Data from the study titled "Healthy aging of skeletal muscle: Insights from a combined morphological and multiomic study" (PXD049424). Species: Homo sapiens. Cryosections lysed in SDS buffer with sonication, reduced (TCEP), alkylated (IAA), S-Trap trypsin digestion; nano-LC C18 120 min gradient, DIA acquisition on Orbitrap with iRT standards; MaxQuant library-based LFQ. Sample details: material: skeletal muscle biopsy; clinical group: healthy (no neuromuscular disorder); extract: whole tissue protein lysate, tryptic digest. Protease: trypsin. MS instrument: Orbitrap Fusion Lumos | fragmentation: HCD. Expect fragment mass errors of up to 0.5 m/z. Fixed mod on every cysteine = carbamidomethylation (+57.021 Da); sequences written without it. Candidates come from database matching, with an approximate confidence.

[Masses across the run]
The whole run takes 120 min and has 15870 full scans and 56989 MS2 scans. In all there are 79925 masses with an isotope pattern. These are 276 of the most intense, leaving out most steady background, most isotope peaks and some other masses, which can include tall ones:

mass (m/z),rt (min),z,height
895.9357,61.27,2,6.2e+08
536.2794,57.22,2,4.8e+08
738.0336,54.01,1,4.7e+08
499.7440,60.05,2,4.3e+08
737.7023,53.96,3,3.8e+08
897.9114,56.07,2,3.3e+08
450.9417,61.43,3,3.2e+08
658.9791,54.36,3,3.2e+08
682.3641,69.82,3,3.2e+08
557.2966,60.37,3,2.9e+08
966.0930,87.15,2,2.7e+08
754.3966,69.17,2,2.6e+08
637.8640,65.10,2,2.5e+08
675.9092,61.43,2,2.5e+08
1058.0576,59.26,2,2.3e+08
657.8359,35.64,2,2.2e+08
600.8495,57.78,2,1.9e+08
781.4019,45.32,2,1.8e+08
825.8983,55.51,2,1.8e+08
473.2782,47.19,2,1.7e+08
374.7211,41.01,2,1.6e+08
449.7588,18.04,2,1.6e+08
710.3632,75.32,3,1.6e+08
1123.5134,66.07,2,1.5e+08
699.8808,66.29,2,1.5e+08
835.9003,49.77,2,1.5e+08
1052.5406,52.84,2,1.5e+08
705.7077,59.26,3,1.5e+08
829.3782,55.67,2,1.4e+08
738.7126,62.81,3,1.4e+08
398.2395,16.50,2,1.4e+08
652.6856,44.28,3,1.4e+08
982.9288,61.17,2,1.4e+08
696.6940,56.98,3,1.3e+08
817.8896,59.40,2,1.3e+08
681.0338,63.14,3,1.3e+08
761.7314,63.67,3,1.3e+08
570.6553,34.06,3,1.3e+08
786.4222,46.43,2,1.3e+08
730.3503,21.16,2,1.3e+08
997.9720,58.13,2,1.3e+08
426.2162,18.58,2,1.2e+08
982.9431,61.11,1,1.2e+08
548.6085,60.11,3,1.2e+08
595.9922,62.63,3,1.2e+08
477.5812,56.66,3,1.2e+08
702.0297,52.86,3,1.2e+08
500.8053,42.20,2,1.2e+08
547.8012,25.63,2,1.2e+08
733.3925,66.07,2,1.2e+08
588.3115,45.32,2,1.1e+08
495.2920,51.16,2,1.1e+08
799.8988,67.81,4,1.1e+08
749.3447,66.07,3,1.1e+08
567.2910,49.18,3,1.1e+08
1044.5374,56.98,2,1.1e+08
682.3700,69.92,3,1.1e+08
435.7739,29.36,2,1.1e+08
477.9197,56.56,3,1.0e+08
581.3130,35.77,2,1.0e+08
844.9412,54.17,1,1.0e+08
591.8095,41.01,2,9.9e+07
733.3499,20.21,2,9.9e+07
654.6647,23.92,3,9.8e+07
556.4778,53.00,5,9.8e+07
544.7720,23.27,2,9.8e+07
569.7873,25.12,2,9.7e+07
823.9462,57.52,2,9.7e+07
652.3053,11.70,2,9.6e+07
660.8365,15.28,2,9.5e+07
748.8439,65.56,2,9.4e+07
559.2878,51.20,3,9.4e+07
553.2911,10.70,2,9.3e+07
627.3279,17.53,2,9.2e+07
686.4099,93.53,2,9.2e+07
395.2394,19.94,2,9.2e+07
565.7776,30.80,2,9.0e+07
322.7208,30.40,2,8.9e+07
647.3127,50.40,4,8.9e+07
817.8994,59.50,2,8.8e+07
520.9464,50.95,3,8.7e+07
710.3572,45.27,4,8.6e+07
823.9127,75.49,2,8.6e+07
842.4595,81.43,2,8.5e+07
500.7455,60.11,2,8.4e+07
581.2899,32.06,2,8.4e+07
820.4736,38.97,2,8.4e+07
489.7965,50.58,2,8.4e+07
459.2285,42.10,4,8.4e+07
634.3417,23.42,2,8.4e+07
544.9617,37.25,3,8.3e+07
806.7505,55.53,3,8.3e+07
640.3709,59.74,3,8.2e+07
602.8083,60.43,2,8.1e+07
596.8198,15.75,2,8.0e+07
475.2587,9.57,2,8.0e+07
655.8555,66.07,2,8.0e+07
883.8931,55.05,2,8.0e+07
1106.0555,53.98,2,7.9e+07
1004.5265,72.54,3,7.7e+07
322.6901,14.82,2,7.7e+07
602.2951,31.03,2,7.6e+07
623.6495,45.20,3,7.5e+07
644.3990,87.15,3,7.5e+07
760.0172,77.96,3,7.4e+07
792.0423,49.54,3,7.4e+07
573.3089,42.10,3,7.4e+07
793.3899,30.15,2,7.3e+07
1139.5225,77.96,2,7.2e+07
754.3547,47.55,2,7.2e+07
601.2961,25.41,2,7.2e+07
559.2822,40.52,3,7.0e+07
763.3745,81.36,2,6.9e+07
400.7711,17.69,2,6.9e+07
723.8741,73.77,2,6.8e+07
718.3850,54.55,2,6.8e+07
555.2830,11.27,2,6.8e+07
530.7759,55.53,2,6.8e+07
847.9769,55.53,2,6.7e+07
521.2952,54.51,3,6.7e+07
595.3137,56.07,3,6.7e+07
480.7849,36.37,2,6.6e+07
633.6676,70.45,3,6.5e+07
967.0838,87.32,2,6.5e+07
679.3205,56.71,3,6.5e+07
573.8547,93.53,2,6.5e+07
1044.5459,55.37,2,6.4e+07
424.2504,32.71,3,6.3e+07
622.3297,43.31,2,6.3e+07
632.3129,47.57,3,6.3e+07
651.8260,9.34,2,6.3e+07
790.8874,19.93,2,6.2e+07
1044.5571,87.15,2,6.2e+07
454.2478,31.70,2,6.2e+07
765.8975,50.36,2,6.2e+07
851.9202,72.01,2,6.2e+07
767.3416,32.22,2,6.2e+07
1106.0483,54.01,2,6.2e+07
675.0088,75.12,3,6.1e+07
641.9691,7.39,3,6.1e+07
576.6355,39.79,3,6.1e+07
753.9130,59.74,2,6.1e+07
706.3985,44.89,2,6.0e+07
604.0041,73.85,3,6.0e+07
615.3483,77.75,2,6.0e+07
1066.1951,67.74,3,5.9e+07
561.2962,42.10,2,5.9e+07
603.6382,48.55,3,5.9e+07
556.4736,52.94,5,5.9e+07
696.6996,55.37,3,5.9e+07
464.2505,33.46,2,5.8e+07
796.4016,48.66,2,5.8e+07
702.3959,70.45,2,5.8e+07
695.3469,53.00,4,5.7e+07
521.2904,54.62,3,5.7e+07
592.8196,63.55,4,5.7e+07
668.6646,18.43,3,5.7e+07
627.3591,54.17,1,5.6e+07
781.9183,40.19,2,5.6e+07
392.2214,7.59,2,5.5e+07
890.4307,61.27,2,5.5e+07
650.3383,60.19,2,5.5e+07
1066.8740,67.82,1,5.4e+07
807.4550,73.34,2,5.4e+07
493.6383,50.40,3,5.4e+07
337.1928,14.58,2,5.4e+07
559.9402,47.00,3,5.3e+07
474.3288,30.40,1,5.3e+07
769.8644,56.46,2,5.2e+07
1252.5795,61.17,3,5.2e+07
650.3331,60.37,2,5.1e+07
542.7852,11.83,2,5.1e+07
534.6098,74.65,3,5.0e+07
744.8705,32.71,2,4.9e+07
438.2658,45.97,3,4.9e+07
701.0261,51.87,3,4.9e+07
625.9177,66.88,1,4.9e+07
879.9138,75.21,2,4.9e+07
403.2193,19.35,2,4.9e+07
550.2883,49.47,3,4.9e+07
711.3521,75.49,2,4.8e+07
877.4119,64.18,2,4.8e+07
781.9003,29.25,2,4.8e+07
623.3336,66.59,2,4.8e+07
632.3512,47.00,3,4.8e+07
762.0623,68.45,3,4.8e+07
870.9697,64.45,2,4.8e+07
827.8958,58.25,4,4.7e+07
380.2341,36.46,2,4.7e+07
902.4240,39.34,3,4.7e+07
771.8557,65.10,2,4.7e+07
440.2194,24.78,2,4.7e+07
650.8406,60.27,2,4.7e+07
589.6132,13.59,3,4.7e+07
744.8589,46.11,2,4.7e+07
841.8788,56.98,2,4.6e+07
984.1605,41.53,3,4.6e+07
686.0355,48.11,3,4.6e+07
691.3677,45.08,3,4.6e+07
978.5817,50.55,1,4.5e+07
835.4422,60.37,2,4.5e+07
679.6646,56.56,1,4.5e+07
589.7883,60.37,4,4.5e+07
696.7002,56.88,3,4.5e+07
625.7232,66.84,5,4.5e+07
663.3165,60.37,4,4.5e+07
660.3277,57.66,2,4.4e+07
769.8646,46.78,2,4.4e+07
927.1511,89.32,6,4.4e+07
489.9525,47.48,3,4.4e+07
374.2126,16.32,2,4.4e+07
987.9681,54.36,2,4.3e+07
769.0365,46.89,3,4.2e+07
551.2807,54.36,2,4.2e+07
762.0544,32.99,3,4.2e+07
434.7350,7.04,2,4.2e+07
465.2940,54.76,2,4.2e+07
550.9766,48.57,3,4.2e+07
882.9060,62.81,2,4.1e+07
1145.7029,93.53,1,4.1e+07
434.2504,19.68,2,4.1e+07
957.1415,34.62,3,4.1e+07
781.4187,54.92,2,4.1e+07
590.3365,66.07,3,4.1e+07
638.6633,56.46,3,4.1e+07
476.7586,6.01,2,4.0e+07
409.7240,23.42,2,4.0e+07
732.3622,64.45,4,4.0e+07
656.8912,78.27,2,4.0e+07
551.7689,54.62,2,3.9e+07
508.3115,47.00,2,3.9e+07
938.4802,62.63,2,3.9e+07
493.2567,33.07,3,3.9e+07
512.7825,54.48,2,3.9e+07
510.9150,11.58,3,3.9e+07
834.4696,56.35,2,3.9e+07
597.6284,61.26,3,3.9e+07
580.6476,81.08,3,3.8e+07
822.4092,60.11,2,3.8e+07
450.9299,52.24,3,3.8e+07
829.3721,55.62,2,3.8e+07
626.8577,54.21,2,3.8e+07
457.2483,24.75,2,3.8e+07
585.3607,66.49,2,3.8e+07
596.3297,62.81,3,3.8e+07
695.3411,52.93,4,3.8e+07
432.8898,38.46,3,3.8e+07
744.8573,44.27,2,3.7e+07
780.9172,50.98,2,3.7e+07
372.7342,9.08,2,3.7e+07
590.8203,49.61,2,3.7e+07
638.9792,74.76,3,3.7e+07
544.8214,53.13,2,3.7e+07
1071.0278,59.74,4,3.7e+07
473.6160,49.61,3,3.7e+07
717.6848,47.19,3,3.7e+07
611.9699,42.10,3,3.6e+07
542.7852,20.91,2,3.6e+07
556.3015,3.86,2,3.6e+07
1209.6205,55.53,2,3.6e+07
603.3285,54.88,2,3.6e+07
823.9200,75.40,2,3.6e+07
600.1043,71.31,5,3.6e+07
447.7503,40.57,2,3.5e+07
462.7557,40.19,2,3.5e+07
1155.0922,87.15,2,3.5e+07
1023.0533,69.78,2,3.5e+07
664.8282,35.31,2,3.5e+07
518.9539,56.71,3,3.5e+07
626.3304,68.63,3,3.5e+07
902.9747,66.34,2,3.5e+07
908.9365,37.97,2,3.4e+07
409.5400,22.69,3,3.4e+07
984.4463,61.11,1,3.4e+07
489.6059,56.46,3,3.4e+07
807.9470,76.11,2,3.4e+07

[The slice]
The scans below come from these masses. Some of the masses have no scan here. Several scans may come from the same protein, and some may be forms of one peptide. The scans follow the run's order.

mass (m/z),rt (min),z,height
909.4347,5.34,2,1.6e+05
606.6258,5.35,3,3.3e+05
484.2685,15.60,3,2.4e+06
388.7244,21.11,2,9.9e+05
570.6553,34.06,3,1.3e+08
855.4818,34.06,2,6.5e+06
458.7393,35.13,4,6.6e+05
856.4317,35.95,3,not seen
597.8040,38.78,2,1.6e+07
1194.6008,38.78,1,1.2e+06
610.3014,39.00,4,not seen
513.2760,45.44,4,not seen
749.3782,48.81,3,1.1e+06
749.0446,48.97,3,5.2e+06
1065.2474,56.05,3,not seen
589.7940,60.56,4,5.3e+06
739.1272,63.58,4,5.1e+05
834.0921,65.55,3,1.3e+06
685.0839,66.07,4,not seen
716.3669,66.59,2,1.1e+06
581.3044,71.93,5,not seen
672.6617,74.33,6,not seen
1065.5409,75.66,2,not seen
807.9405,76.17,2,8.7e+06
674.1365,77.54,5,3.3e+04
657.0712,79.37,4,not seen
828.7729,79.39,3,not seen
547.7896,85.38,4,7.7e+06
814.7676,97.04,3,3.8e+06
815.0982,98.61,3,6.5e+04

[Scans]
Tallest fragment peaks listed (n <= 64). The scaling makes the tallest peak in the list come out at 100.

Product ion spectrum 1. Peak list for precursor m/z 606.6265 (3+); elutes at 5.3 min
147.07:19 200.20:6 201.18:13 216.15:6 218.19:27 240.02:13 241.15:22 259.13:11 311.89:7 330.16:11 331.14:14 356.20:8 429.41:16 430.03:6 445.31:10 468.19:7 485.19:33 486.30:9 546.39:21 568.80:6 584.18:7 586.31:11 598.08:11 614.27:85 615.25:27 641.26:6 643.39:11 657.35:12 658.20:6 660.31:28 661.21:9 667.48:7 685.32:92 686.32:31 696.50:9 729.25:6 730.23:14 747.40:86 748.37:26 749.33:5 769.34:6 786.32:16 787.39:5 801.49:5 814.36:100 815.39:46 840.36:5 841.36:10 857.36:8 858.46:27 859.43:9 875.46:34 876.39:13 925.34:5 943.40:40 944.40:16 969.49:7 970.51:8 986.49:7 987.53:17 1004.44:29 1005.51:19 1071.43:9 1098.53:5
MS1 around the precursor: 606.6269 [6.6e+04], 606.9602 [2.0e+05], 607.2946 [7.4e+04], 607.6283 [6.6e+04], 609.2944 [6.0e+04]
Annotated peaks:
- 147.07: y1
- 200.20: y2-H2O
- 201.18: y2-NH3
- 218.19: y2
- 331.14: y3
- 356.20: b3
- 429.41: y8-H2O++
- 445.31: y4
- 468.19: b4-NH3
- 485.19: b4
- 486.30: b4 iso1
- 546.39: y5
- 586.31: a5
- 614.27: b5
- 615.25: b5 iso1
- 643.39: y6-NH3
- 657.35: a6
- 660.31: y6
- 661.21: y6 iso1
- 667.48: y12++
- 685.32: b6
- 686.32: b6 iso1
- 747.40: y7
- 748.37: y7 iso1
- 786.32: a7
- 814.36: b7
- 815.39: b7 iso1
- 858.46: y8-NH3
- 859.43: y8-NH3 iso1
- 875.46: y8
- 876.39: y8 iso1
- 925.34: b8-H2O
- 943.40: b8
- 944.40: b8 iso1
- 986.49: y9-H2O
- 1004.44: y9
- 1005.51: y9 iso1
- 1071.43: b9
Proposed sequence: RQAEEAEEQSNTNLAK
Est. probability: 0.99
Other contenders: none
Source protein: Myosin-2 (MYH2, Q9UKX2)

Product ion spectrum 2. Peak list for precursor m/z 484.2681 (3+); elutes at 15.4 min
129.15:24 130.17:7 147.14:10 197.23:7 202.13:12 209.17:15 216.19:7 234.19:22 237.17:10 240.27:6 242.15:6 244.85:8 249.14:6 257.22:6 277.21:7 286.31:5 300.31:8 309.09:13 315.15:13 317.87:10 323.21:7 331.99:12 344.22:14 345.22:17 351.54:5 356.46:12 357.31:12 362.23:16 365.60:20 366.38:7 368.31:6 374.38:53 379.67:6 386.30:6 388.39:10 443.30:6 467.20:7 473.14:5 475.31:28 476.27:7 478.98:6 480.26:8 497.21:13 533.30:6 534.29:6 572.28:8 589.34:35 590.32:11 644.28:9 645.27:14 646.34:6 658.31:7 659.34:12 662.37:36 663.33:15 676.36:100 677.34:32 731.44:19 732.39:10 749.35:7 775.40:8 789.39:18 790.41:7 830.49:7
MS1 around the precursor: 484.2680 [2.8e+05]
Annotated peaks:
- 129.15: y1-H2O or b2++
- 147.14: y1
- 216.19: y2-H2O
- 234.19: y2
- 240.27: b2-NH3
- 257.22: b2
- 331.99: b5++
- 344.22: y3-H2O
- 345.22: y3-NH3
- 362.23: y3
- 368.31: b3-H2O
- 386.30: b3
- 388.39: b6++
- 475.31: y4
- 476.27: y4 iso1
- 572.28: y5-NH3
- 589.34: y5
- 590.32: y5 iso1
- 659.34: y6-NH3
- 662.37: b5
- 663.33: b5 iso1
- 676.36: y6
- 677.34: y6 iso1
- 775.40: b6
- 789.39: y7
- 790.41: y7 iso1
Proposed sequence: KKEFEISNLQSK
Est. probability: 0.99
Other contenders: none
Source protein: Myosin-2 (MYH2, Q9UKX2)

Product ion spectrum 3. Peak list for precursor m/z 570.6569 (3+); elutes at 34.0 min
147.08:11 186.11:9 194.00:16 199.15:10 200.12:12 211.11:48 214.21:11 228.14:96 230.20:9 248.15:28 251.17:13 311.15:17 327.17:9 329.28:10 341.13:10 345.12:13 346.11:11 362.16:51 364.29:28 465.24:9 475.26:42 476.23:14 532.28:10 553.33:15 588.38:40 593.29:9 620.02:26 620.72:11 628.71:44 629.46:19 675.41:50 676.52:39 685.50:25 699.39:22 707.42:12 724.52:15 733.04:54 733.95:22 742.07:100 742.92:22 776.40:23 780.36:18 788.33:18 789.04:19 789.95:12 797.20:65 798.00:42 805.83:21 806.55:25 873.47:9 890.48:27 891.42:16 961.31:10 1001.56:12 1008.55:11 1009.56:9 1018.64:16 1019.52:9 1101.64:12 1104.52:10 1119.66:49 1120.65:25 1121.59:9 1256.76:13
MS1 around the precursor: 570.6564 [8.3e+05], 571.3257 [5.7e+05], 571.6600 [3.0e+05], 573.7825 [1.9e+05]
Annotated peaks:
- 147.08: y1
- 200.12: a2
- 211.11: b2-NH3
- 228.14: b2
- 248.15: y2
- 341.13: b3
- 362.16: y3
- 475.26: y4
- 476.23: y4 iso1
- 588.38: y5
- 620.02: y11-H2O++
- 628.71: y11++
- 675.41: y6
- 685.50: y12++
- 733.04: y13-H2O++
- 742.07: y13++
- 776.40: y7
- 805.83: y14++
- 873.47: y8-NH3
- 890.48: y8
- 891.42: y8 iso1
- 1001.56: y9-NH3
- 1018.64: y9
- 1019.52: y9 iso1
- 1104.52: b10-H2O
- 1119.66: y10
- 1120.65: y10 iso1
- 1256.76: y11
Proposed sequence: VQLLHTQNTSLINTK
Est. probability: 0.99
Other contenders: none
Source protein: Myosin-2 (MYH2, Q9UKX2) (or a close relative)

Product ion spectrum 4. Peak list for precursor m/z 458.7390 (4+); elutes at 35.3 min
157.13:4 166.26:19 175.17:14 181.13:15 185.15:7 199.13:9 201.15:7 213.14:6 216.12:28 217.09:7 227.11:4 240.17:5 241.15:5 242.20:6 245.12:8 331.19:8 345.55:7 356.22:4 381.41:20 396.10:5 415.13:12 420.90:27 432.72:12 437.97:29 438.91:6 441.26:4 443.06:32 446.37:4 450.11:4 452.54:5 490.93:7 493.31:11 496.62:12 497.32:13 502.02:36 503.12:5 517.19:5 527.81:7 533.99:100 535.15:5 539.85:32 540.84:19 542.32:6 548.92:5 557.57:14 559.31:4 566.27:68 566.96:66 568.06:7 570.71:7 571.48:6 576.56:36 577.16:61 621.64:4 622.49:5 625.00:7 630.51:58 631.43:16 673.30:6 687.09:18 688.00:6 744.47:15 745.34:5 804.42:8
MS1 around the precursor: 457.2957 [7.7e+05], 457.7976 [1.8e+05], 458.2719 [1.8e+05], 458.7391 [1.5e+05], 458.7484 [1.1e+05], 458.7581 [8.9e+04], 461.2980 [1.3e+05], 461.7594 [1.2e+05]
Annotated peaks:
- 166.26: y2++
- 175.17: y1
- 199.13: b2-NH3
- 216.12: b2
- 331.19: y2
- 381.41: y6++
- 420.90: y10+++
- 437.97: y7++
- 496.62: y12+++
- 502.02: y8++
- 539.85: y13+++
- 542.32: y4-NH3
- 559.31: y4
- 566.27: y9++
- 630.51: y10++
- 687.09: y11++ or b12++
- 744.47: y12++ or y6-NH3
Proposed sequence: SQEDLKEQLAMVERR
Est. probability: 0.99
Other contenders: none
Source protein: Myosin-2 (MYH2, Q9UKX2) (or a close relative)

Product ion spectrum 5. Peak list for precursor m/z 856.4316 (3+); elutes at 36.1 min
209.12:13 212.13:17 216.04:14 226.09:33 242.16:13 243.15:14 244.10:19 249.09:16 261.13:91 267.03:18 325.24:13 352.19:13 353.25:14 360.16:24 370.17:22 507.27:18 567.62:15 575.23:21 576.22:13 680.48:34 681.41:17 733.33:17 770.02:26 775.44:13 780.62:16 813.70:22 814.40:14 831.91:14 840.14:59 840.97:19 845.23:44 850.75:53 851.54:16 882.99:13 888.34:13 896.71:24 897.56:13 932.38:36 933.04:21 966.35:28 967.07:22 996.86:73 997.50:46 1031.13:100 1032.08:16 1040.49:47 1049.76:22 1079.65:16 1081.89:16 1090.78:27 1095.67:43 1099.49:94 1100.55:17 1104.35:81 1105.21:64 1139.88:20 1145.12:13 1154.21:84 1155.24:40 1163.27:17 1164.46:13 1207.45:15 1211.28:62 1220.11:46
Annotated peaks: no assignments
Proposed sequence: no confident match

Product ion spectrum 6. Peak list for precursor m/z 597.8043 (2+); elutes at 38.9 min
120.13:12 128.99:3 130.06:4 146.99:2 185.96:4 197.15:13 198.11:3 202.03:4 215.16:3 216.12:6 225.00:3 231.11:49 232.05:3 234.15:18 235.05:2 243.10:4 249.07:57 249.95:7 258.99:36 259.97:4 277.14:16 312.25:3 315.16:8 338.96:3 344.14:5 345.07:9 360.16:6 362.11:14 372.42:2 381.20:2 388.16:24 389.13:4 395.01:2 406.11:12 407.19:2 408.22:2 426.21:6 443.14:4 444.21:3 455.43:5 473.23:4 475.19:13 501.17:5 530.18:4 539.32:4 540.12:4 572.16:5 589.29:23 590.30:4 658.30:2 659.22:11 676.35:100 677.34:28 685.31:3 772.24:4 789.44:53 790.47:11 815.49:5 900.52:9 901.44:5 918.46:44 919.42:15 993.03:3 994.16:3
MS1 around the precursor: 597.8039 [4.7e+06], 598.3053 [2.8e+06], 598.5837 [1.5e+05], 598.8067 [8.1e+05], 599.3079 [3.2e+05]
Relative to scan 2, the neutral mass is about 256.19 Da lighter. Shared peaks include scan 2's y1, y2, y3, y4, y5, y6 and y7. Shifted by that mass: scan 2's b5 to 406.11 (b3 here).
Annotated peaks:
- 120.13: imm. F
- 128.99: y1-H2O
- 130.06: y1-NH3
- 146.99: y1
- 216.12: y2-H2O
- 234.15: y2
- 249.07: a2
- 258.99: b2-H2O
- 277.14: b2
- 344.14: y3-H2O
- 345.07: y3-NH3
- 362.11: y3
- 388.16: b3-H2O
- 406.11: b3
- 407.19: b3 iso1
- 475.19: y4
- 501.17: b4-H2O
- 589.29: y5
- 590.30: y5 iso1
- 658.30: y6-H2O
- 659.22: y6-NH3
- 676.35: y6
- 677.34: y6 iso1
- 789.44: y7
- 790.47: y7 iso1
- 900.52: y8-H2O
- 918.46: y8
- 919.42: y8 iso1
Proposed sequence: EFEISNLQSK
Est. probability: 0.99
Other contenders: none
Source protein: Myosin-2 (MYH2, Q9UKX2)

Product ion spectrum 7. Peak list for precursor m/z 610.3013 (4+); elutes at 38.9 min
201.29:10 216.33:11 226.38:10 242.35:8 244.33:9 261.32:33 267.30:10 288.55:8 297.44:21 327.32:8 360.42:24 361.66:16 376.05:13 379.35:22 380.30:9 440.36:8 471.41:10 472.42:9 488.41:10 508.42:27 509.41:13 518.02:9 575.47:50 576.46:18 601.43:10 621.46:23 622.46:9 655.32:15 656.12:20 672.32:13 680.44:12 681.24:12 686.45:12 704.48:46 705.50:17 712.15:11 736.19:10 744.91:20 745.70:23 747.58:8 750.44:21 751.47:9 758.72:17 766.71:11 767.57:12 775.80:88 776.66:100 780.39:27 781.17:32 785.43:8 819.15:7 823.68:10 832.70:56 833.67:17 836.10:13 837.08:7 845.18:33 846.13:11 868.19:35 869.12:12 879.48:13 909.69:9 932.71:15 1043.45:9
Annotated peaks:
- 242.35: b2
- 261.32: y2
- 288.55: y5++
- 360.42: y3
- 376.05: b6++
- 379.35: b3
- 440.36: b7++
- 471.41: y4-NH3
- 488.41: y4
- 508.42: b4
- 575.47: y5
- 576.46: y5 iso1
- 621.46: b5
- 622.46: b5 iso1
- 680.44: y12++
- 686.45: y6-H2O
- 704.48: y6
- 705.50: y6 iso1
- 750.44: b6
- 751.47: b6 iso1
- 775.80: b13++ or y20+++
- 823.68: b14-H2O++
- 832.70: b14++
- 845.18: y15++
- 868.19: b15++
- 879.48: b7
- 909.69: y16++
- 932.71: b16++
Proposed sequence: LQHELEEAEERADIAESQVNK
Est. probability: 0.50
Other contenders: IQHELEEAEERADIAESQVNK - 0.50
These differ only by I and L, which have the same mass.
Source protein: Myosin-2 (MYH2, Q9UKX2) (or a close relative)

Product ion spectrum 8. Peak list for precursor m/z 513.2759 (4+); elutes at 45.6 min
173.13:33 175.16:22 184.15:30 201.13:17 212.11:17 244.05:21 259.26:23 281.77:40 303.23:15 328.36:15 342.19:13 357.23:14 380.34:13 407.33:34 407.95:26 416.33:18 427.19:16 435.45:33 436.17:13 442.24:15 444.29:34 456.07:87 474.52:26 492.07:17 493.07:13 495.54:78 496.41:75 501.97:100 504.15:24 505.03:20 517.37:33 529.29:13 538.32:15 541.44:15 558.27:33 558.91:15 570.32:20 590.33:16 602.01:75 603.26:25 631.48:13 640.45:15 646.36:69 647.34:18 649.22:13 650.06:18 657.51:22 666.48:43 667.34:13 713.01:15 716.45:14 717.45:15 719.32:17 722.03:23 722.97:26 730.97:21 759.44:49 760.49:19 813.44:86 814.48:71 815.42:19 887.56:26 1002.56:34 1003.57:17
Annotated peaks:
- 175.16: y1
- 259.26: y4++
- 303.23: y2
- 380.34: y6++
- 416.33: y3
- 427.19: b4
- 444.29: y7++
- 501.97: y8++
- 517.37: y4
- 558.27: y9++
- 590.33: b5
- 602.01: y10++
- 646.36: y5
- 647.34: y5 iso1
- 666.48: y11++
- 719.32: b6
- 730.97: y12++
- 759.44: y6
- 760.49: y6 iso1
- 887.56: y7
- 1002.56: y8
- 1003.57: y8 iso1
Proposed sequence: IKNAYEESLDQLETLKR
Est. probability: 0.99
Other contenders: none
Source protein: Myosin-2 (MYH2, Q9UKX2) (or a close relative)

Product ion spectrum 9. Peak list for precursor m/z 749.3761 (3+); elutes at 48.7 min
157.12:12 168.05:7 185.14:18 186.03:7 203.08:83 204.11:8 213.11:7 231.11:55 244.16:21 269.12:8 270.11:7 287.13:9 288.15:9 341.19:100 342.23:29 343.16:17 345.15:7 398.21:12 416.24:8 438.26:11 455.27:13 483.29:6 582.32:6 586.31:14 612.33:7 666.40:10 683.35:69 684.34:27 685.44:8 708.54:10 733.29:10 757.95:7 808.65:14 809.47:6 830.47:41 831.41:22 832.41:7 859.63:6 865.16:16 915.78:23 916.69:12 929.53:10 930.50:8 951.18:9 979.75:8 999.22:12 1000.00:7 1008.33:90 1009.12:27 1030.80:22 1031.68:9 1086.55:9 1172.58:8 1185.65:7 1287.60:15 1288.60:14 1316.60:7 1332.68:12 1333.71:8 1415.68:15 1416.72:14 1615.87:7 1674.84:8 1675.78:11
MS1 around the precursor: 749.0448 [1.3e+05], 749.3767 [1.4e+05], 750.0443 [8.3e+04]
Annotated peaks:
- 203.08: a2
- 213.11: b2-H2O
- 231.11: b2
- 244.16: y2
- 288.15: b3
- 341.19: y3
- 345.15: b4
- 398.21: b5-H2O
- 416.24: b5
- 438.26: y4-NH3
- 455.27: y4
- 586.31: y5
- 612.33: b7-H2O
- 666.40: y6-NH3 or y19-H2O+++
- 683.35: y6
- 684.34: y6 iso1
- 708.54: y12++ or b14++
- 757.95: y13++
- 808.65: y14++
- 830.47: y7 or b9
- 865.16: y15++
- 915.78: y16++
- 929.53: y8
- 951.18: y17++
- 979.75: y18++
- 999.22: y19-H2O++
- 1008.33: y19++
- 1172.58: y10
- 1287.60: y11
- 1288.60: y11 iso1
- 1316.60: b13
- 1415.68: y12 or b14
- 1615.87: y14
Proposed sequence: TEGGATLTVKDDQVFPMNPPK at M+1
Est. probability: 0.90
Other contenders: none
Source protein: Myosin-2 (MYH2, Q9UKX2)

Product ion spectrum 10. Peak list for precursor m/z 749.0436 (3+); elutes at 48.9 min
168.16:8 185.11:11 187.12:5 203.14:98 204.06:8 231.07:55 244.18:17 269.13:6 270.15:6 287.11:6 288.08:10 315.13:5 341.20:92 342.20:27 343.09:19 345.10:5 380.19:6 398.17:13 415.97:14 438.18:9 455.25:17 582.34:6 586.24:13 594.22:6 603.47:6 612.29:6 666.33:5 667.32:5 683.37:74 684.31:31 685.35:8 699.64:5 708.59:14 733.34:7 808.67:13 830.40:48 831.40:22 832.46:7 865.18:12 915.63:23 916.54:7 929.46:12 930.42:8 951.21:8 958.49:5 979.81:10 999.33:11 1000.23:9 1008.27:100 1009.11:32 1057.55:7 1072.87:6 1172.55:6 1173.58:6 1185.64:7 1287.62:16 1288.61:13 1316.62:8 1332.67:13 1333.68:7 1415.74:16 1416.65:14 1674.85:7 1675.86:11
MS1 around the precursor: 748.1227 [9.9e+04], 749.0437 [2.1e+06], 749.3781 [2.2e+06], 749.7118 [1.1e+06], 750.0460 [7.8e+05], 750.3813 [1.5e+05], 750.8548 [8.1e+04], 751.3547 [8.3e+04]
Annotated peaks:
- 203.14: a2
- 231.07: b2
- 244.18: y2
- 288.08: b3
- 341.20: y3
- 345.10: b4
- 398.17: b5-H2O
- 438.18: y4-NH3
- 455.25: y4
- 586.24: y5
- 612.29: b7-H2O
- 666.33: y6-NH3
- 683.37: y6
- 684.31: y6 iso1
- 708.59: y12++ or b14++
- 808.67: y14++
- 830.40: y7 or b9
- 865.18: y15++
- 915.63: y16++
- 929.46: y8
- 930.42: y8 iso1
- 951.21: y17++
- 958.49: b10
- 979.81: y18++
- 1008.27: y19++
- 1057.55: y9
- 1072.87: y20++
- 1172.55: y10
- 1287.62: y11
- 1288.61: y11 iso1
- 1316.62: b13
- 1415.74: y12 or b14
Proposed sequence: TEGGATLTVKDDQVFPMNPPK
Est. probability: 0.99
Other contenders: none
Source protein: Myosin-2 (MYH2, Q9UKX2)

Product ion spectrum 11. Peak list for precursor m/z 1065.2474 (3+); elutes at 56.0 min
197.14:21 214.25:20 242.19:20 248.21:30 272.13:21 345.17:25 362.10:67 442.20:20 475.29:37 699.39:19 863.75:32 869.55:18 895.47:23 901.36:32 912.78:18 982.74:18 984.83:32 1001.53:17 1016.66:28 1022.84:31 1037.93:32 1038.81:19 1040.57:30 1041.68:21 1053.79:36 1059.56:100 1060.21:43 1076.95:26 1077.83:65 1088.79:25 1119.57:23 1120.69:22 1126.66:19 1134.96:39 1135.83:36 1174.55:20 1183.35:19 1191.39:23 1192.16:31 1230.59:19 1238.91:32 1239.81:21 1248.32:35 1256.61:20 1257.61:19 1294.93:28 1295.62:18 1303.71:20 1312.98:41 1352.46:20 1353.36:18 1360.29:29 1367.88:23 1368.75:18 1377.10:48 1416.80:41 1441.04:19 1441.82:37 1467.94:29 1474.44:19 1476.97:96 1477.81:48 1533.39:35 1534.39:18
Compared with scan 3, this peptide measures about 1483.77 Da heavier. Shared peaks include scan 3's y2, y3, y4, y10 and y11.
Annotated peaks:
- 214.25: a2
- 242.19: b2
- 248.21: y2
- 345.17: y3-NH3
- 362.10: y3
- 442.20: b4
- 475.29: y4
- 699.39: b6
- 869.55: b23+++ or y23-H2O+++
- 984.83: y26+++
- 1001.53: y9-NH3
- 1016.66: b27+++ or y27-H2O+++
- 1022.84: y27+++
- 1037.93: b18++
- 1040.57: b9
- 1041.68: b9 iso1
- 1059.56: precursor-H2O+++
- 1077.83: y19++
- 1088.79: b19++
- 1119.57: y10
- 1134.96: y20++
- 1248.32: y22++
- 1256.61: y11
- 1257.61: y11 iso1
- 1294.93: b23-H2O++
- 1303.71: b23++ or y23-H2O++
- 1312.98: y23++
- 1360.29: b24++
- 1367.88: y24-H2O++
- 1377.10: y24++
- 1416.80: b25++
- 1467.94: y26-H2O++
- 1476.97: y26++
- 1533.39: y27++
Proposed sequence: KIAEQELLDASERVQ(deam)LLHTQNTSLINTK
Est. probability: 0.60
Other contenders: KIAEQELLDASERVQLLHTQN(deam)TSLINTK - 0.05; KIAEQELLDASERVQLLHTQ(deam)NTSLINTK - 0.05
Same sequence; the site is what is uncertain.
Source protein: Myosin-2 (MYH2, Q9UKX2) (or a close relative), if the peptide is right

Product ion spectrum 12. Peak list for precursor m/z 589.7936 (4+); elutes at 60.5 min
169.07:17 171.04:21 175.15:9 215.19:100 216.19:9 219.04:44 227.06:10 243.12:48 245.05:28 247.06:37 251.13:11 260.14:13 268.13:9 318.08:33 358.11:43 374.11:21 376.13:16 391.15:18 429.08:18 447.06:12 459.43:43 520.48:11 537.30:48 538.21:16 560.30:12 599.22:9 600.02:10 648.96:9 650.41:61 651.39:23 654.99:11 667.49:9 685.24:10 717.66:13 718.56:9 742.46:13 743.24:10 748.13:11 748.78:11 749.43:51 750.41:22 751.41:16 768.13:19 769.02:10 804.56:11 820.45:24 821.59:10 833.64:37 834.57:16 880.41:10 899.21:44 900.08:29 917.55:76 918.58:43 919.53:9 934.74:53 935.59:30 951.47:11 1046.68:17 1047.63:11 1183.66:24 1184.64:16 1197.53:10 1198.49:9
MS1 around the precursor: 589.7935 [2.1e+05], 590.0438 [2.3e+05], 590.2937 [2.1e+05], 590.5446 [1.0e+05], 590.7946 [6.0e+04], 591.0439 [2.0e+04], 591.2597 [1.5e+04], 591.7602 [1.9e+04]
Annotated peaks:
- 215.19: a2
- 243.12: b2
- 260.14: y2
- 358.11: b3
- 374.11: y3
- 459.43: y8++
- 537.30: y4
- 538.21: y4 iso1
- 560.30: b5
- 648.96: y11++
- 650.41: y5
- 651.39: y5 iso1
- 717.66: y12++
- 749.43: y6
- 750.41: y6 iso1
- 768.13: y13++
- 804.56: b14++
- 820.45: y7
- 821.59: y7 iso1
- 833.64: y14++
- 899.21: y15++
- 917.55: y8
- 918.58: y8 iso1
- 934.74: y16++
- 1046.68: y9
- 1047.63: y9 iso1
- 1183.66: y10
- 1184.64: y10 iso1
Proposed sequence: IEDMAMMTHLHEPAVLYNLK
Est. probability: 0.99
Other contenders: none
Source protein: Myosin-2 (MYH2, Q9UKX2) (or a close relative)

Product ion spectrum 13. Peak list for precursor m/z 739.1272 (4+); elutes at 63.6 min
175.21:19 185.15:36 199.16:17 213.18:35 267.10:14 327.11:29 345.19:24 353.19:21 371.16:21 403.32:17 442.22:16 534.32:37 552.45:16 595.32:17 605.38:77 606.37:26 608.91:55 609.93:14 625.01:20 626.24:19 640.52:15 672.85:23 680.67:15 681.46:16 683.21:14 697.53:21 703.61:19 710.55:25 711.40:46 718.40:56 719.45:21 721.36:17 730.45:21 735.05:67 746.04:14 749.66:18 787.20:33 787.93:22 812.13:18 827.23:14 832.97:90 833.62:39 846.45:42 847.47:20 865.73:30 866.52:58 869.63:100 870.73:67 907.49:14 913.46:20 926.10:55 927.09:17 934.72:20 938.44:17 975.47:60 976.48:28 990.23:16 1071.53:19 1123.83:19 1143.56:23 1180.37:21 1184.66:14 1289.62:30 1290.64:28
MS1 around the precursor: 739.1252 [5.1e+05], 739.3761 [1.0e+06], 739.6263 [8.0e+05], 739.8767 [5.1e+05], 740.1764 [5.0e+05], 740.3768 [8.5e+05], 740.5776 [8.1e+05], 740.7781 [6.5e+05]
Annotated peaks:
- 175.21: y1
- 199.16: b2-H2O
- 327.11: b3-H2O
- 345.19: b3
- 403.32: y3
- 534.32: y4
- 552.45: y9++
- 595.32: b5
- 605.38: y5
- 606.37: y5 iso1
- 608.91: y10++
- 672.85: y17+++
- 703.61: b18+++
- 711.40: y18+++
- 718.40: y6
- 719.45: y6 iso1
- 735.05: precursor-H2O++++
- 749.66: y19+++
- 787.20: y20+++
- 812.13: b14++
- 832.97: y21+++
- 846.45: y7
- 847.47: y7 iso1
- 869.63: b15++
- 913.46: y23+++
- 926.10: b16++
- 938.44: b8
- 975.47: y8
- 976.48: y8 iso1
- 990.23: b17++
- 1123.83: y19++
- 1180.37: y20++
Proposed sequence: DTQIHLDDALRSQEDLKEQLAMVER
Est. probability: 0.45
Other contenders: DTQLHLDDALRSQEDLKEQLAMVER - 0.45
These differ only by I and L, which have the same mass.
Source protein: Myosin-2 (MYH2, Q9UKX2) (or a close relative)

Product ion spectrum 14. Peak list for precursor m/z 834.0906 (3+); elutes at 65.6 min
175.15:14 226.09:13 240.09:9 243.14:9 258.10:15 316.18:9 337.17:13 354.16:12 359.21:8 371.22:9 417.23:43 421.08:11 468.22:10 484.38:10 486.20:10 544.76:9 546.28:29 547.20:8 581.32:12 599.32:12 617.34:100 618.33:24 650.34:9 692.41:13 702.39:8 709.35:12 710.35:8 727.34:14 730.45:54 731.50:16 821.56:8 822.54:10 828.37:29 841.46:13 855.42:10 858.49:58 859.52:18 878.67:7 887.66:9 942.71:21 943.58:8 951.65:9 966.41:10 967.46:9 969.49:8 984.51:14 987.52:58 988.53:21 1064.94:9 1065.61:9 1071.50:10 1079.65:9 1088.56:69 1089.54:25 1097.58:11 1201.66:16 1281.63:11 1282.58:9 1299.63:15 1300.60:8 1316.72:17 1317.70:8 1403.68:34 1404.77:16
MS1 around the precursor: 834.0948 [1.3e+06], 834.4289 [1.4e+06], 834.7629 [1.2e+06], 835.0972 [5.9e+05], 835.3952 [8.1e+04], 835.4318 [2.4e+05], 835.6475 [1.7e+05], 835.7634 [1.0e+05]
Annotated peaks:
- 175.15: y1
- 226.09: b2-H2O
- 354.16: b3-H2O
- 417.23: y4
- 468.22: b4-H2O
- 486.20: b4
- 544.76: y10++
- 546.28: y5
- 547.20: y5 iso1
- 581.32: b5-H2O
- 599.32: b5
- 617.34: y6
- 618.33: y6 iso1
- 702.39: y13++
- 709.35: b6-H2O
- 727.34: b6
- 730.45: y7
- 731.50: y7 iso1
- 828.37: precursor-H2O+++
- 841.46: y8-NH3
- 855.42: b7
- 858.49: y8
- 859.52: y8 iso1
- 878.67: y16-H2O++
- 887.66: y16++
- 942.71: b16++ or y17-H2O++
- 951.65: y17++
- 966.41: b8-H2O
- 984.51: b8
- 987.52: y9
- 988.53: y9 iso1
- 1064.94: y19++
- 1071.50: y10-NH3 or b19++
- 1088.56: y10
- 1089.54: y10 iso1
- 1097.58: b9
- 1201.66: y11
- 1281.63: b11-H2O
- 1282.58: b11-H2O iso1
- 1299.63: b11
- 1300.60: b11 iso1
- 1316.72: y12
- 1317.70: y12 iso1
- 1403.68: y13
- 1404.77: y13 iso1
Proposed sequence: ENKNLQQEISDLTEQIAEGGKR
Est. probability: 0.99
Other contenders: none
Source protein: Myosin-2 (MYH2, Q9UKX2) (or a close relative)

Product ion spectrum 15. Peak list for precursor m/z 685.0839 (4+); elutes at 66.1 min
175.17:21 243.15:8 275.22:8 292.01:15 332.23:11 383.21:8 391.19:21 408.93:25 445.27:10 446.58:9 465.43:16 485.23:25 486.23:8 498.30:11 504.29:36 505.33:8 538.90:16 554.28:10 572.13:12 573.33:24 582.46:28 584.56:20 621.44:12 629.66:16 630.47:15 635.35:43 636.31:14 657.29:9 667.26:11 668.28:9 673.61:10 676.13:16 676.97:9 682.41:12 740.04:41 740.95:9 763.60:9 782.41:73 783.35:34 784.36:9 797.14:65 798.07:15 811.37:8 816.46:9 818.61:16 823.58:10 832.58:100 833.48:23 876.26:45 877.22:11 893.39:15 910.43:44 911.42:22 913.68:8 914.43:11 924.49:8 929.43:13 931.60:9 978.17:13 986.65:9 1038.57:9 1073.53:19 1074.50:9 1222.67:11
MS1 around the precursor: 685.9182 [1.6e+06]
Annotated peaks:
- 175.17: y1
- 243.15: b4++
- 391.19: y3
- 408.93: b7++
- 465.43: b8++
- 485.23: b4
- 486.23: b4 iso1
- 504.29: y4
- 505.33: y4 iso1
- 538.90: b9++
- 554.28: a5
- 582.46: b10++ or b5
- 635.35: y5
- 636.31: y5 iso1
- 673.61: b12-H2O++
- 682.41: b12++
- 740.04: b13++
- 782.41: y6
- 783.35: y6 iso1
- 797.14: b14++
- 816.46: b7
- 832.58: b15++
- 893.39: y7-NH3
- 910.43: y7
- 911.42: y7 iso1
- 914.43: b16++
- 929.43: b8
- 1073.53: y8
- 1074.50: y8 iso1
Proposed sequence: RQEAPPHIFSISDN(deam)AYQFMLTDR
Est. probability: 0.50
Other contenders: RQEAPPHIFSISDNAYQ(deam)FMLTDR - 0.20; RQEAPPHIFSISDNAYQFMLTDR at M+1 - 0.15
Source protein: Myosin-2 (MYH2, Q9UKX2) (or a close relative)

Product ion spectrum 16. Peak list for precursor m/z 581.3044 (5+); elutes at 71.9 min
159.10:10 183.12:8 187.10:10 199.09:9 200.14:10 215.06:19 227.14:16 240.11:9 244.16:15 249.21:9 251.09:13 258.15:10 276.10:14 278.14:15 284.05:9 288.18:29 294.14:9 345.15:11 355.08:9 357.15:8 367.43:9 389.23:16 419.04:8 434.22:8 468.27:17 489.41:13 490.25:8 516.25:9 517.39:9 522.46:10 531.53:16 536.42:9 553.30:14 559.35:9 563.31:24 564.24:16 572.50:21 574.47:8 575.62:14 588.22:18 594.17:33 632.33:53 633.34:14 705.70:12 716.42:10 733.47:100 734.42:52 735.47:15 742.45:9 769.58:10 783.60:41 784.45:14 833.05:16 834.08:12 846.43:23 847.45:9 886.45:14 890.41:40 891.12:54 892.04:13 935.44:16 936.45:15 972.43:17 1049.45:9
Annotated peaks:
- 159.10: imm. W
- 240.11: b3-NH3
- 258.15: y2-H2O
- 276.10: y2
- 288.18: y4++
- 367.43: y6++
- 389.23: y3
- 594.17: b17+++ or b6
- 632.33: y5
- 633.34: y5 iso1
- 705.70: b13++
- 733.47: y6
- 734.42: y6 iso1
- 783.60: b15++
- 833.05: b16++
- 846.43: y7
- 847.45: y7 iso1
- 890.41: b17++
- 972.43: b18++
Proposed sequence: GKAEAHFALIHYAGVVDYNITGWLEK
Est. probability: 0.99
Other contenders: none
Source protein: Myosin-2 (MYH2, Q9UKX2)

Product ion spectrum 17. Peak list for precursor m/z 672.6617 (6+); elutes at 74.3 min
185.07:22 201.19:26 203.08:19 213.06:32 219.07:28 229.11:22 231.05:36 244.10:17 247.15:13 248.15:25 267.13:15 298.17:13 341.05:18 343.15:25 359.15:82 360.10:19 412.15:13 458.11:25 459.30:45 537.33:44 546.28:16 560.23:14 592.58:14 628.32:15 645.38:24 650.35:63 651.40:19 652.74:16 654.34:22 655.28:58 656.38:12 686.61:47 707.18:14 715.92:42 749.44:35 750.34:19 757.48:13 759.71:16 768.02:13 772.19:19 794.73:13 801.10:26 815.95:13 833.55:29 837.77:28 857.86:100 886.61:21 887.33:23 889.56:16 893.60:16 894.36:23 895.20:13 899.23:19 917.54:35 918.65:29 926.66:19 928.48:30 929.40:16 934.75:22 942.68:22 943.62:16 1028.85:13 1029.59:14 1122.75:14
Against scan 12, the neutral mass is about 1674.78 Da heavier. The peaks in common include scan 12's y4, y5, y6, y8, y8++ and y13++.
Annotated peaks:
- 203.08: a2
- 213.06: b2-H2O
- 231.05: b2
- 359.15: b3
- 360.10: b3 iso1
- 458.11: b4
- 459.30: y8++
- 537.33: y4
- 650.35: y5
- 651.40: y5 iso1
- 749.44: y6
- 750.34: y6 iso1
- 768.02: y13++
- 917.54: y8
- 1029.59: y9-NH3
Proposed sequence: DDQVFPMNPPKYDKIEDMAMMTHLHEPAVLYNLK
Est. probability: 0.90
Other contenders: none
Source protein: Myosin-2 (MYH2, Q9UKX2) (or a close relative)

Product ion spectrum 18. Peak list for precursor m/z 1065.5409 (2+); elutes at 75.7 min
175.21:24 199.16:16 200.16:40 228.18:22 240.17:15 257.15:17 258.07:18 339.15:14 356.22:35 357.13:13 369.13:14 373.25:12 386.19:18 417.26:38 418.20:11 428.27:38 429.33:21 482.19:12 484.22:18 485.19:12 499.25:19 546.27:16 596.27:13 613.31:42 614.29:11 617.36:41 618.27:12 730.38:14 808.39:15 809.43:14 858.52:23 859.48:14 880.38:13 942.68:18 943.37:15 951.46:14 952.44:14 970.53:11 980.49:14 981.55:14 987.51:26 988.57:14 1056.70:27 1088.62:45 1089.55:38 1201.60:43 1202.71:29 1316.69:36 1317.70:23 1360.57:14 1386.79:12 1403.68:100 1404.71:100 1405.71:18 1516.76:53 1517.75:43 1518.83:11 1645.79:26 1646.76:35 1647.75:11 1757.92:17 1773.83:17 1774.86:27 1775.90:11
Annotated peaks:
- 175.21: y1
- 200.16: a2
- 228.18: b2
- 339.15: b3-NH3
- 356.22: b3
- 417.26: y4
- 418.20: y4 iso1
- 484.22: b4
- 546.27: y5
- 596.27: b5-NH3
- 613.31: b5
- 614.29: b5 iso1
- 617.36: y6
- 618.27: y6 iso1
- 730.38: y7
- 858.52: y8
- 859.48: y8 iso1
- 942.68: y17-H2O++
- 951.46: y17++
- 970.53: y9-NH3
- 987.51: y9
- 988.57: y9 iso1
- 1088.62: y10
- 1089.55: y10 iso1
- 1201.60: y11
- 1202.71: y11 iso1
- 1316.69: y12
- 1317.70: y12 iso1
- 1386.79: y13-NH3
- 1403.68: y13
- 1404.71: y13 iso1
- 1516.76: y14
- 1517.75: y14 iso1
- 1645.79: y15
- 1773.83: y16
Proposed sequence: NLQQEISDLTEQIAEGGKR at M+1
Est. probability: 0.60
Other contenders: NLQQ(deam)EISDLTEQIAEGGKR - 0.15; NLQQEISDLTEQ(deam)IAEGGKR - 0.10
Source protein: Myosin-2 (MYH2, Q9UKX2) (or a close relative), if the peptide is right

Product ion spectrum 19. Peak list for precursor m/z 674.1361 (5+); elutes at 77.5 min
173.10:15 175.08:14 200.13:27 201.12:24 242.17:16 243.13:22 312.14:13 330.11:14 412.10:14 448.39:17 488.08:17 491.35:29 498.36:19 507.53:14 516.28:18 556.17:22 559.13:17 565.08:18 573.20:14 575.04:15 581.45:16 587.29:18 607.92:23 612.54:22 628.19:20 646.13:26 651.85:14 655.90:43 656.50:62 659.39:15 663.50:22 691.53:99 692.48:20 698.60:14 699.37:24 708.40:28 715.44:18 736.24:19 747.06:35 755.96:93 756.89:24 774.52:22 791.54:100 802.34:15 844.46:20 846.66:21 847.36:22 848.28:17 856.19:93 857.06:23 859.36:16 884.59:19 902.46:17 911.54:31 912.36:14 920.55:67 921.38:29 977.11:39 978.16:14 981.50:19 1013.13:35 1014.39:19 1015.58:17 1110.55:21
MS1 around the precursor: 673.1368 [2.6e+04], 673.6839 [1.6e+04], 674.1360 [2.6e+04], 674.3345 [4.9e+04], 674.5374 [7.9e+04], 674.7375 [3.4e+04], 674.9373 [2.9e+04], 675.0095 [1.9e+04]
Annotated peaks:
- 175.08: y1
- 200.13: a2
- 491.35: y8++
- 516.28: b8++
- 612.54: y10++
- 651.85: y17+++
- 655.90: y11++
- 691.53: y12++
- 715.44: y6
- 755.96: y13++
- 791.54: y14++
- 844.46: y7
- 856.19: y15++
- 902.46: b7
- 920.55: y16++
- 977.11: y17++
- 981.50: y8
- 1014.39: b8-NH3
- 1110.55: y9
Proposed sequence: QVEQEKCELQAALEEAEASLEHEEGKILR
Est. probability: 0.50
Other contenders: QVEQEKCEIQAALEEAEASLEHEEGKILR - 0.50
These differ only by I and L, which have the same mass.
Source protein: Myosin-2 (MYH2, Q9UKX2) (or a close relative)

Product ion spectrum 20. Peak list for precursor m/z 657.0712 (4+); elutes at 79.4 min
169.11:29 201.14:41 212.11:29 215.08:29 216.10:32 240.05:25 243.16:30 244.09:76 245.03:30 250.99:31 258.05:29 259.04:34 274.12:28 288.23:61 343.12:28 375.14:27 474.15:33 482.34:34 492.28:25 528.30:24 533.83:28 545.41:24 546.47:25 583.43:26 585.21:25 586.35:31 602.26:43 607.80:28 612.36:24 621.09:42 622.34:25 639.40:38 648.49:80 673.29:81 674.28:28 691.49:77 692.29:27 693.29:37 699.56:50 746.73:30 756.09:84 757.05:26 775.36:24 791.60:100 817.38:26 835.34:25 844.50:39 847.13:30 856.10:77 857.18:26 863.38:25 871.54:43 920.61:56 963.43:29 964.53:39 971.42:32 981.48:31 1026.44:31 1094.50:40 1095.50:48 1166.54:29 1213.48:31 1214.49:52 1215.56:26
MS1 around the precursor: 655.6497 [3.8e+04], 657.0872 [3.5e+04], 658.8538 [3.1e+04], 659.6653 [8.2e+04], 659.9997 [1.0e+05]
Annotated peaks:
- 288.23: y2
- 375.14: a3
- 528.30: y14+++
- 585.21: b5-NH3
- 586.35: y5
- 602.26: b5
- 612.36: y10++
- 673.29: b6
- 674.28: b6 iso1
- 691.49: y12++
- 756.09: y13++
- 791.60: y14++
- 844.50: y7
- 847.13: y15-H2O++
- 856.10: y15++
- 920.61: y16++
- 981.48: y8
Proposed sequence: CELQAALEEAEASLEHEEGKILR
Est. probability: 0.45
Other contenders: CEIQAALEEAEASLEHEEGKILR - 0.45
These differ only by I and L, which have the same mass.
Source protein: Myosin-2 (MYH2, Q9UKX2) (or a close relative)

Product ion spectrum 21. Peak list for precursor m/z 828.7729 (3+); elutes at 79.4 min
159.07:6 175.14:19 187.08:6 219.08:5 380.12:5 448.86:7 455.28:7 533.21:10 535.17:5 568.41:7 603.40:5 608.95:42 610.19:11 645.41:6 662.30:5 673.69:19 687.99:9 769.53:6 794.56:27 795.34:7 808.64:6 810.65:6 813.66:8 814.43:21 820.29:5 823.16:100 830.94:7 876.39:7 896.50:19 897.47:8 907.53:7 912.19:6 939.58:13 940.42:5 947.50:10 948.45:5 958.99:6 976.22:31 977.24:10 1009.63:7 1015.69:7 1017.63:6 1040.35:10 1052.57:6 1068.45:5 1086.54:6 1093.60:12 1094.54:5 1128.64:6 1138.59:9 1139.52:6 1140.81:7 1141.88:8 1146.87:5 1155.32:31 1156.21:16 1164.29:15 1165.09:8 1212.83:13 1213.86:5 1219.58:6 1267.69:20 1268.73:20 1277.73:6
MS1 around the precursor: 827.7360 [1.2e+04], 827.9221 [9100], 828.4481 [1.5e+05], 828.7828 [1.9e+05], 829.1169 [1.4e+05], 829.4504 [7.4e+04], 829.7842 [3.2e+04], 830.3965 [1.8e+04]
Annotated peaks:
- 175.14: y1
- 455.28: b4
- 533.21: y4
- 568.41: b5
- 608.95: y10++
- 662.30: y5
- 673.69: y11++
- 769.53: b13++
- 794.56: y13++
- 823.16: precursor-H2O+++
- 876.39: y7
- 912.19: b16++
- 947.50: y8
- 948.45: y8 iso1
- 958.99: y16++
- 976.22: b17++
- 1015.69: y17++
- 1040.35: b18++
- 1086.54: y9-NH3
- 1155.32: b20++
- 1268.73: b11
Proposed sequence: RANLLQ(deam)AEIEELRATLEQTER
Est. probability: 0.35
Other contenders: RANLLQAEIEELRATLEQTER at M+1 - 0.10
Source protein: Myosin-2 (MYH2, Q9UKX2) (or a close relative), if the peptide is right

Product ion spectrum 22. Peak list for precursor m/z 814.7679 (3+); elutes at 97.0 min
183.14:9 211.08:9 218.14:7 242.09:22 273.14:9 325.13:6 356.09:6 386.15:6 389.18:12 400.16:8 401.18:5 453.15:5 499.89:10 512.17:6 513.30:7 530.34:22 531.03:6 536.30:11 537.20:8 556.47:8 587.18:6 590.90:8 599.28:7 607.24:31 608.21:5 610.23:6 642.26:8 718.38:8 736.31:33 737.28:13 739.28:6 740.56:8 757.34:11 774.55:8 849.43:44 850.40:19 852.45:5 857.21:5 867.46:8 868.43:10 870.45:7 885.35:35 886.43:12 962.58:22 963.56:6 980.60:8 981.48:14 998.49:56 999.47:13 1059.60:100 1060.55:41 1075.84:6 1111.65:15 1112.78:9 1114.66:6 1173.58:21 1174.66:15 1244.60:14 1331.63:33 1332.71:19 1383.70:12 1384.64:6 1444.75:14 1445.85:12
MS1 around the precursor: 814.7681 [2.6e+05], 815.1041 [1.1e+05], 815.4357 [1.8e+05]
Annotated peaks:
- 218.14: y2
- 242.09: b2
- 389.18: y4
- 400.16: b4
- 499.89: b9++
- 513.30: b5
- 530.34: y10++
- 536.30: y5
- 556.47: b10++
- 587.18: y11++
- 590.90: b11-H2O++
- 607.24: y6
- 608.21: y6 iso1
- 642.26: b6
- 718.38: y7-H2O
- 736.31: y7
- 737.28: y7 iso1
- 739.28: b7-H2O
- 757.34: b7
- 849.43: y8
- 850.40: y8 iso1
- 867.46: b8-H2O
- 868.43: b8-NH3
- 885.35: b8
- 886.43: b8 iso1
- 962.58: y9
- 963.56: y9 iso1
- 980.60: b9-H2O
- 981.48: b9-NH3
- 998.49: b9
- 999.47: b9 iso1
- 1059.60: y10
- 1060.55: y10 iso1
- 1111.65: b10
- 1112.78: b10 iso1
- 1173.58: y11
- 1174.66: y11 iso1
- 1244.60: y12
- 1331.63: y13
- 1332.71: y13 iso1
- 1383.70: b13
- 1384.64: b13 iso1
- 1444.75: y14
- 1445.85: y14 iso1
Proposed sequence: IQGTLEDQIISANPLLEAFGNAK
Est. probability: 0.99
Other contenders: none
Source protein: Myosin-2 (MYH2, Q9UKX2)

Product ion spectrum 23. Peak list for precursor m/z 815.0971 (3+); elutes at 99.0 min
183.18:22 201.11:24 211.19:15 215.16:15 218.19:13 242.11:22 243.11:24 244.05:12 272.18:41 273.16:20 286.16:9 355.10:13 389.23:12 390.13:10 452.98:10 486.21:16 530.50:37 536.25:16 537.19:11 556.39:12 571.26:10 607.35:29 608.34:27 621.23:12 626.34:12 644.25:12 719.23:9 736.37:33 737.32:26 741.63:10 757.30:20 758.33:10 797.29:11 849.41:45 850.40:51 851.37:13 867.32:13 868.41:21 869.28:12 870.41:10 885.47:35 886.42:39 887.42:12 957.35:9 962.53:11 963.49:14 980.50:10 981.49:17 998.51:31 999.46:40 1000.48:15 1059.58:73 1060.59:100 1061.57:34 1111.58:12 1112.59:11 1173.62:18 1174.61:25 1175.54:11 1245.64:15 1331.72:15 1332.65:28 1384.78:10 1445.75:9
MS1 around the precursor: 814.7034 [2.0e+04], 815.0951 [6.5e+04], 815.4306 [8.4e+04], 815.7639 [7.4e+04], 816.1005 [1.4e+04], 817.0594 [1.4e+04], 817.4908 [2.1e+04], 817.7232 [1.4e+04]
Compared with scan 22, the neutral mass is about 0.99 Da heavier. Recurring here: that scan's y4, y5, y6, y7, y8, y9, y10 and y10++.
Annotated peaks:
- 201.11: y2-NH3
- 218.19: y2
- 242.11: b2
- 389.23: y4
- 530.50: y10++
- 536.25: y5
- 607.35: y6
- 626.34: b12-H2O++
- 736.37: y7
- 741.63: b14++
- 757.30: b7
- 758.33: b7 iso1
- 849.41: y8
- 867.32: b8-H2O
- 868.41: b8-NH3
- 869.28: b8-NH3 iso1
- 885.47: b8
- 962.53: y9
- 980.50: b9-H2O
- 981.49: b9-NH3
- 998.51: b9
- 1059.58: y10
- 1111.58: b10
- 1112.59: b10 iso1
- 1174.61: y11
- 1175.54: y11 iso1
- 1245.64: y12
- 1332.65: y13
- 1384.78: b13
- 1445.75: y14
Proposed sequence: IQGTLEDQIISAN(deam)PLLEAFGNAK
Est. probability: 0.75
Other contenders: IQGTLEDQIISANPLLEAFGN(deam)AK - 0.10
Same sequence; the site is what is uncertain.
Source protein: Myosin-2 (MYH2, Q9UKX2)

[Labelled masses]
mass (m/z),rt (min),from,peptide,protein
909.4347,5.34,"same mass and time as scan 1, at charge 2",RQAEEAEEQSNTNLAK,MYH2
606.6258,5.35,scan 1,RQAEEAEEQSNTNLAK,MYH2
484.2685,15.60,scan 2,KKEFEISNLQSK,MYH2
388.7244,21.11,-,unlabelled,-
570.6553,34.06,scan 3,VQLLHTQNTSLINTK,MYH2 (or a close relative)
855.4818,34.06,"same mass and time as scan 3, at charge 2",VQLLHTQNTSLINTK,MYH2 (or a close relative)
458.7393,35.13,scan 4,SQEDLKEQLAMVERR,MYH2 (or a close relative)
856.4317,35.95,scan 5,unlabelled,-
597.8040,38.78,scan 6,EFEISNLQSK,MYH2
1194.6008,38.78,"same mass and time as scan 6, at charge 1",EFEISNLQSK,MYH2
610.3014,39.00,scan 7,LQHELEEAEERADIAESQVNK (I or L uncertain),MYH2 (or a close relative)
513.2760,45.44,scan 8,IKNAYEESLDQLETLKR,MYH2 (or a close relative)
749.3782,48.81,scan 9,TEGGATLTVKDDQVFPMNPPK at M+1,MYH2
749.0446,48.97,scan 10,TEGGATLTVKDDQVFPMNPPK,MYH2
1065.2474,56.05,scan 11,KIAEQELLDASERVQ(deam)LLHTQNTSLINTK (uncertain),"MYH2 (or a close relative), if the peptide is right"
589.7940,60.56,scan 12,IEDMAMMTHLHEPAVLYNLK,MYH2 (or a close relative)
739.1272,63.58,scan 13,DTQIHLDDALRSQEDLKEQLAMVER (I or L uncertain),MYH2 (or a close relative)
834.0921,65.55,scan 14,ENKNLQQEISDLTEQIAEGGKR,MYH2 (or a close relative)
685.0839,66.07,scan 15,RQEAPPHIFSISDN(deam)AYQFMLTDR (modification uncertain),MYH2 (or a close relative)
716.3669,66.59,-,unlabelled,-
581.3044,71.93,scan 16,GKAEAHFALIHYAGVVDYNITGWLEK,MYH2
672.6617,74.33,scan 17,DDQVFPMNPPKYDKIEDMAMMTHLHEPAVLYNLK,MYH2 (or a close relative)
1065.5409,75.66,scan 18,NLQQEISDLTEQIAEGGKR at M+1 (uncertain),"MYH2 (or a close relative), if the peptide is right"
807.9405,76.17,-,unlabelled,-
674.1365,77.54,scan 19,QVEQEKCELQAALEEAEASLEHEEGKILR (I or L uncertain),MYH2 (or a close relative)
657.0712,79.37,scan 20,CELQAALEEAEASLEHEEGKILR (I or L uncertain),MYH2 (or a close relative)
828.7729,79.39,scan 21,RANLLQ(deam)AEIEELRATLEQTER (only a guess),"MYH2 (or a close relative), if the peptide is right"
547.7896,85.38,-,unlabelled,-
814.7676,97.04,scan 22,IQGTLEDQIISANPLLEAFGNAK,MYH2
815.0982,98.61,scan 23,IQGTLEDQIISAN(deam)PLLEAFGNAK (site uncertain),MYH2

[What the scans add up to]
- Scans 1, 2, 3, 4, 6, 7, 8, 9, 10, 12, 13, 14, 15, 16, 17, 19, 20, 22 and 23: 17 peptides of Myosin-2 (MYH2, Q9UKX2). These scans cover residues 64-107, 148-170, 215-237, 574-599, 1088-1099, 1490-1528, 1538-1566, 1658-1683, 1719-1733, 1886-1901 and 1905-1925 of its 1941 residues. 11 of the peptides could also come from a close relative. Scans 11, 18 and 21 may belong here too.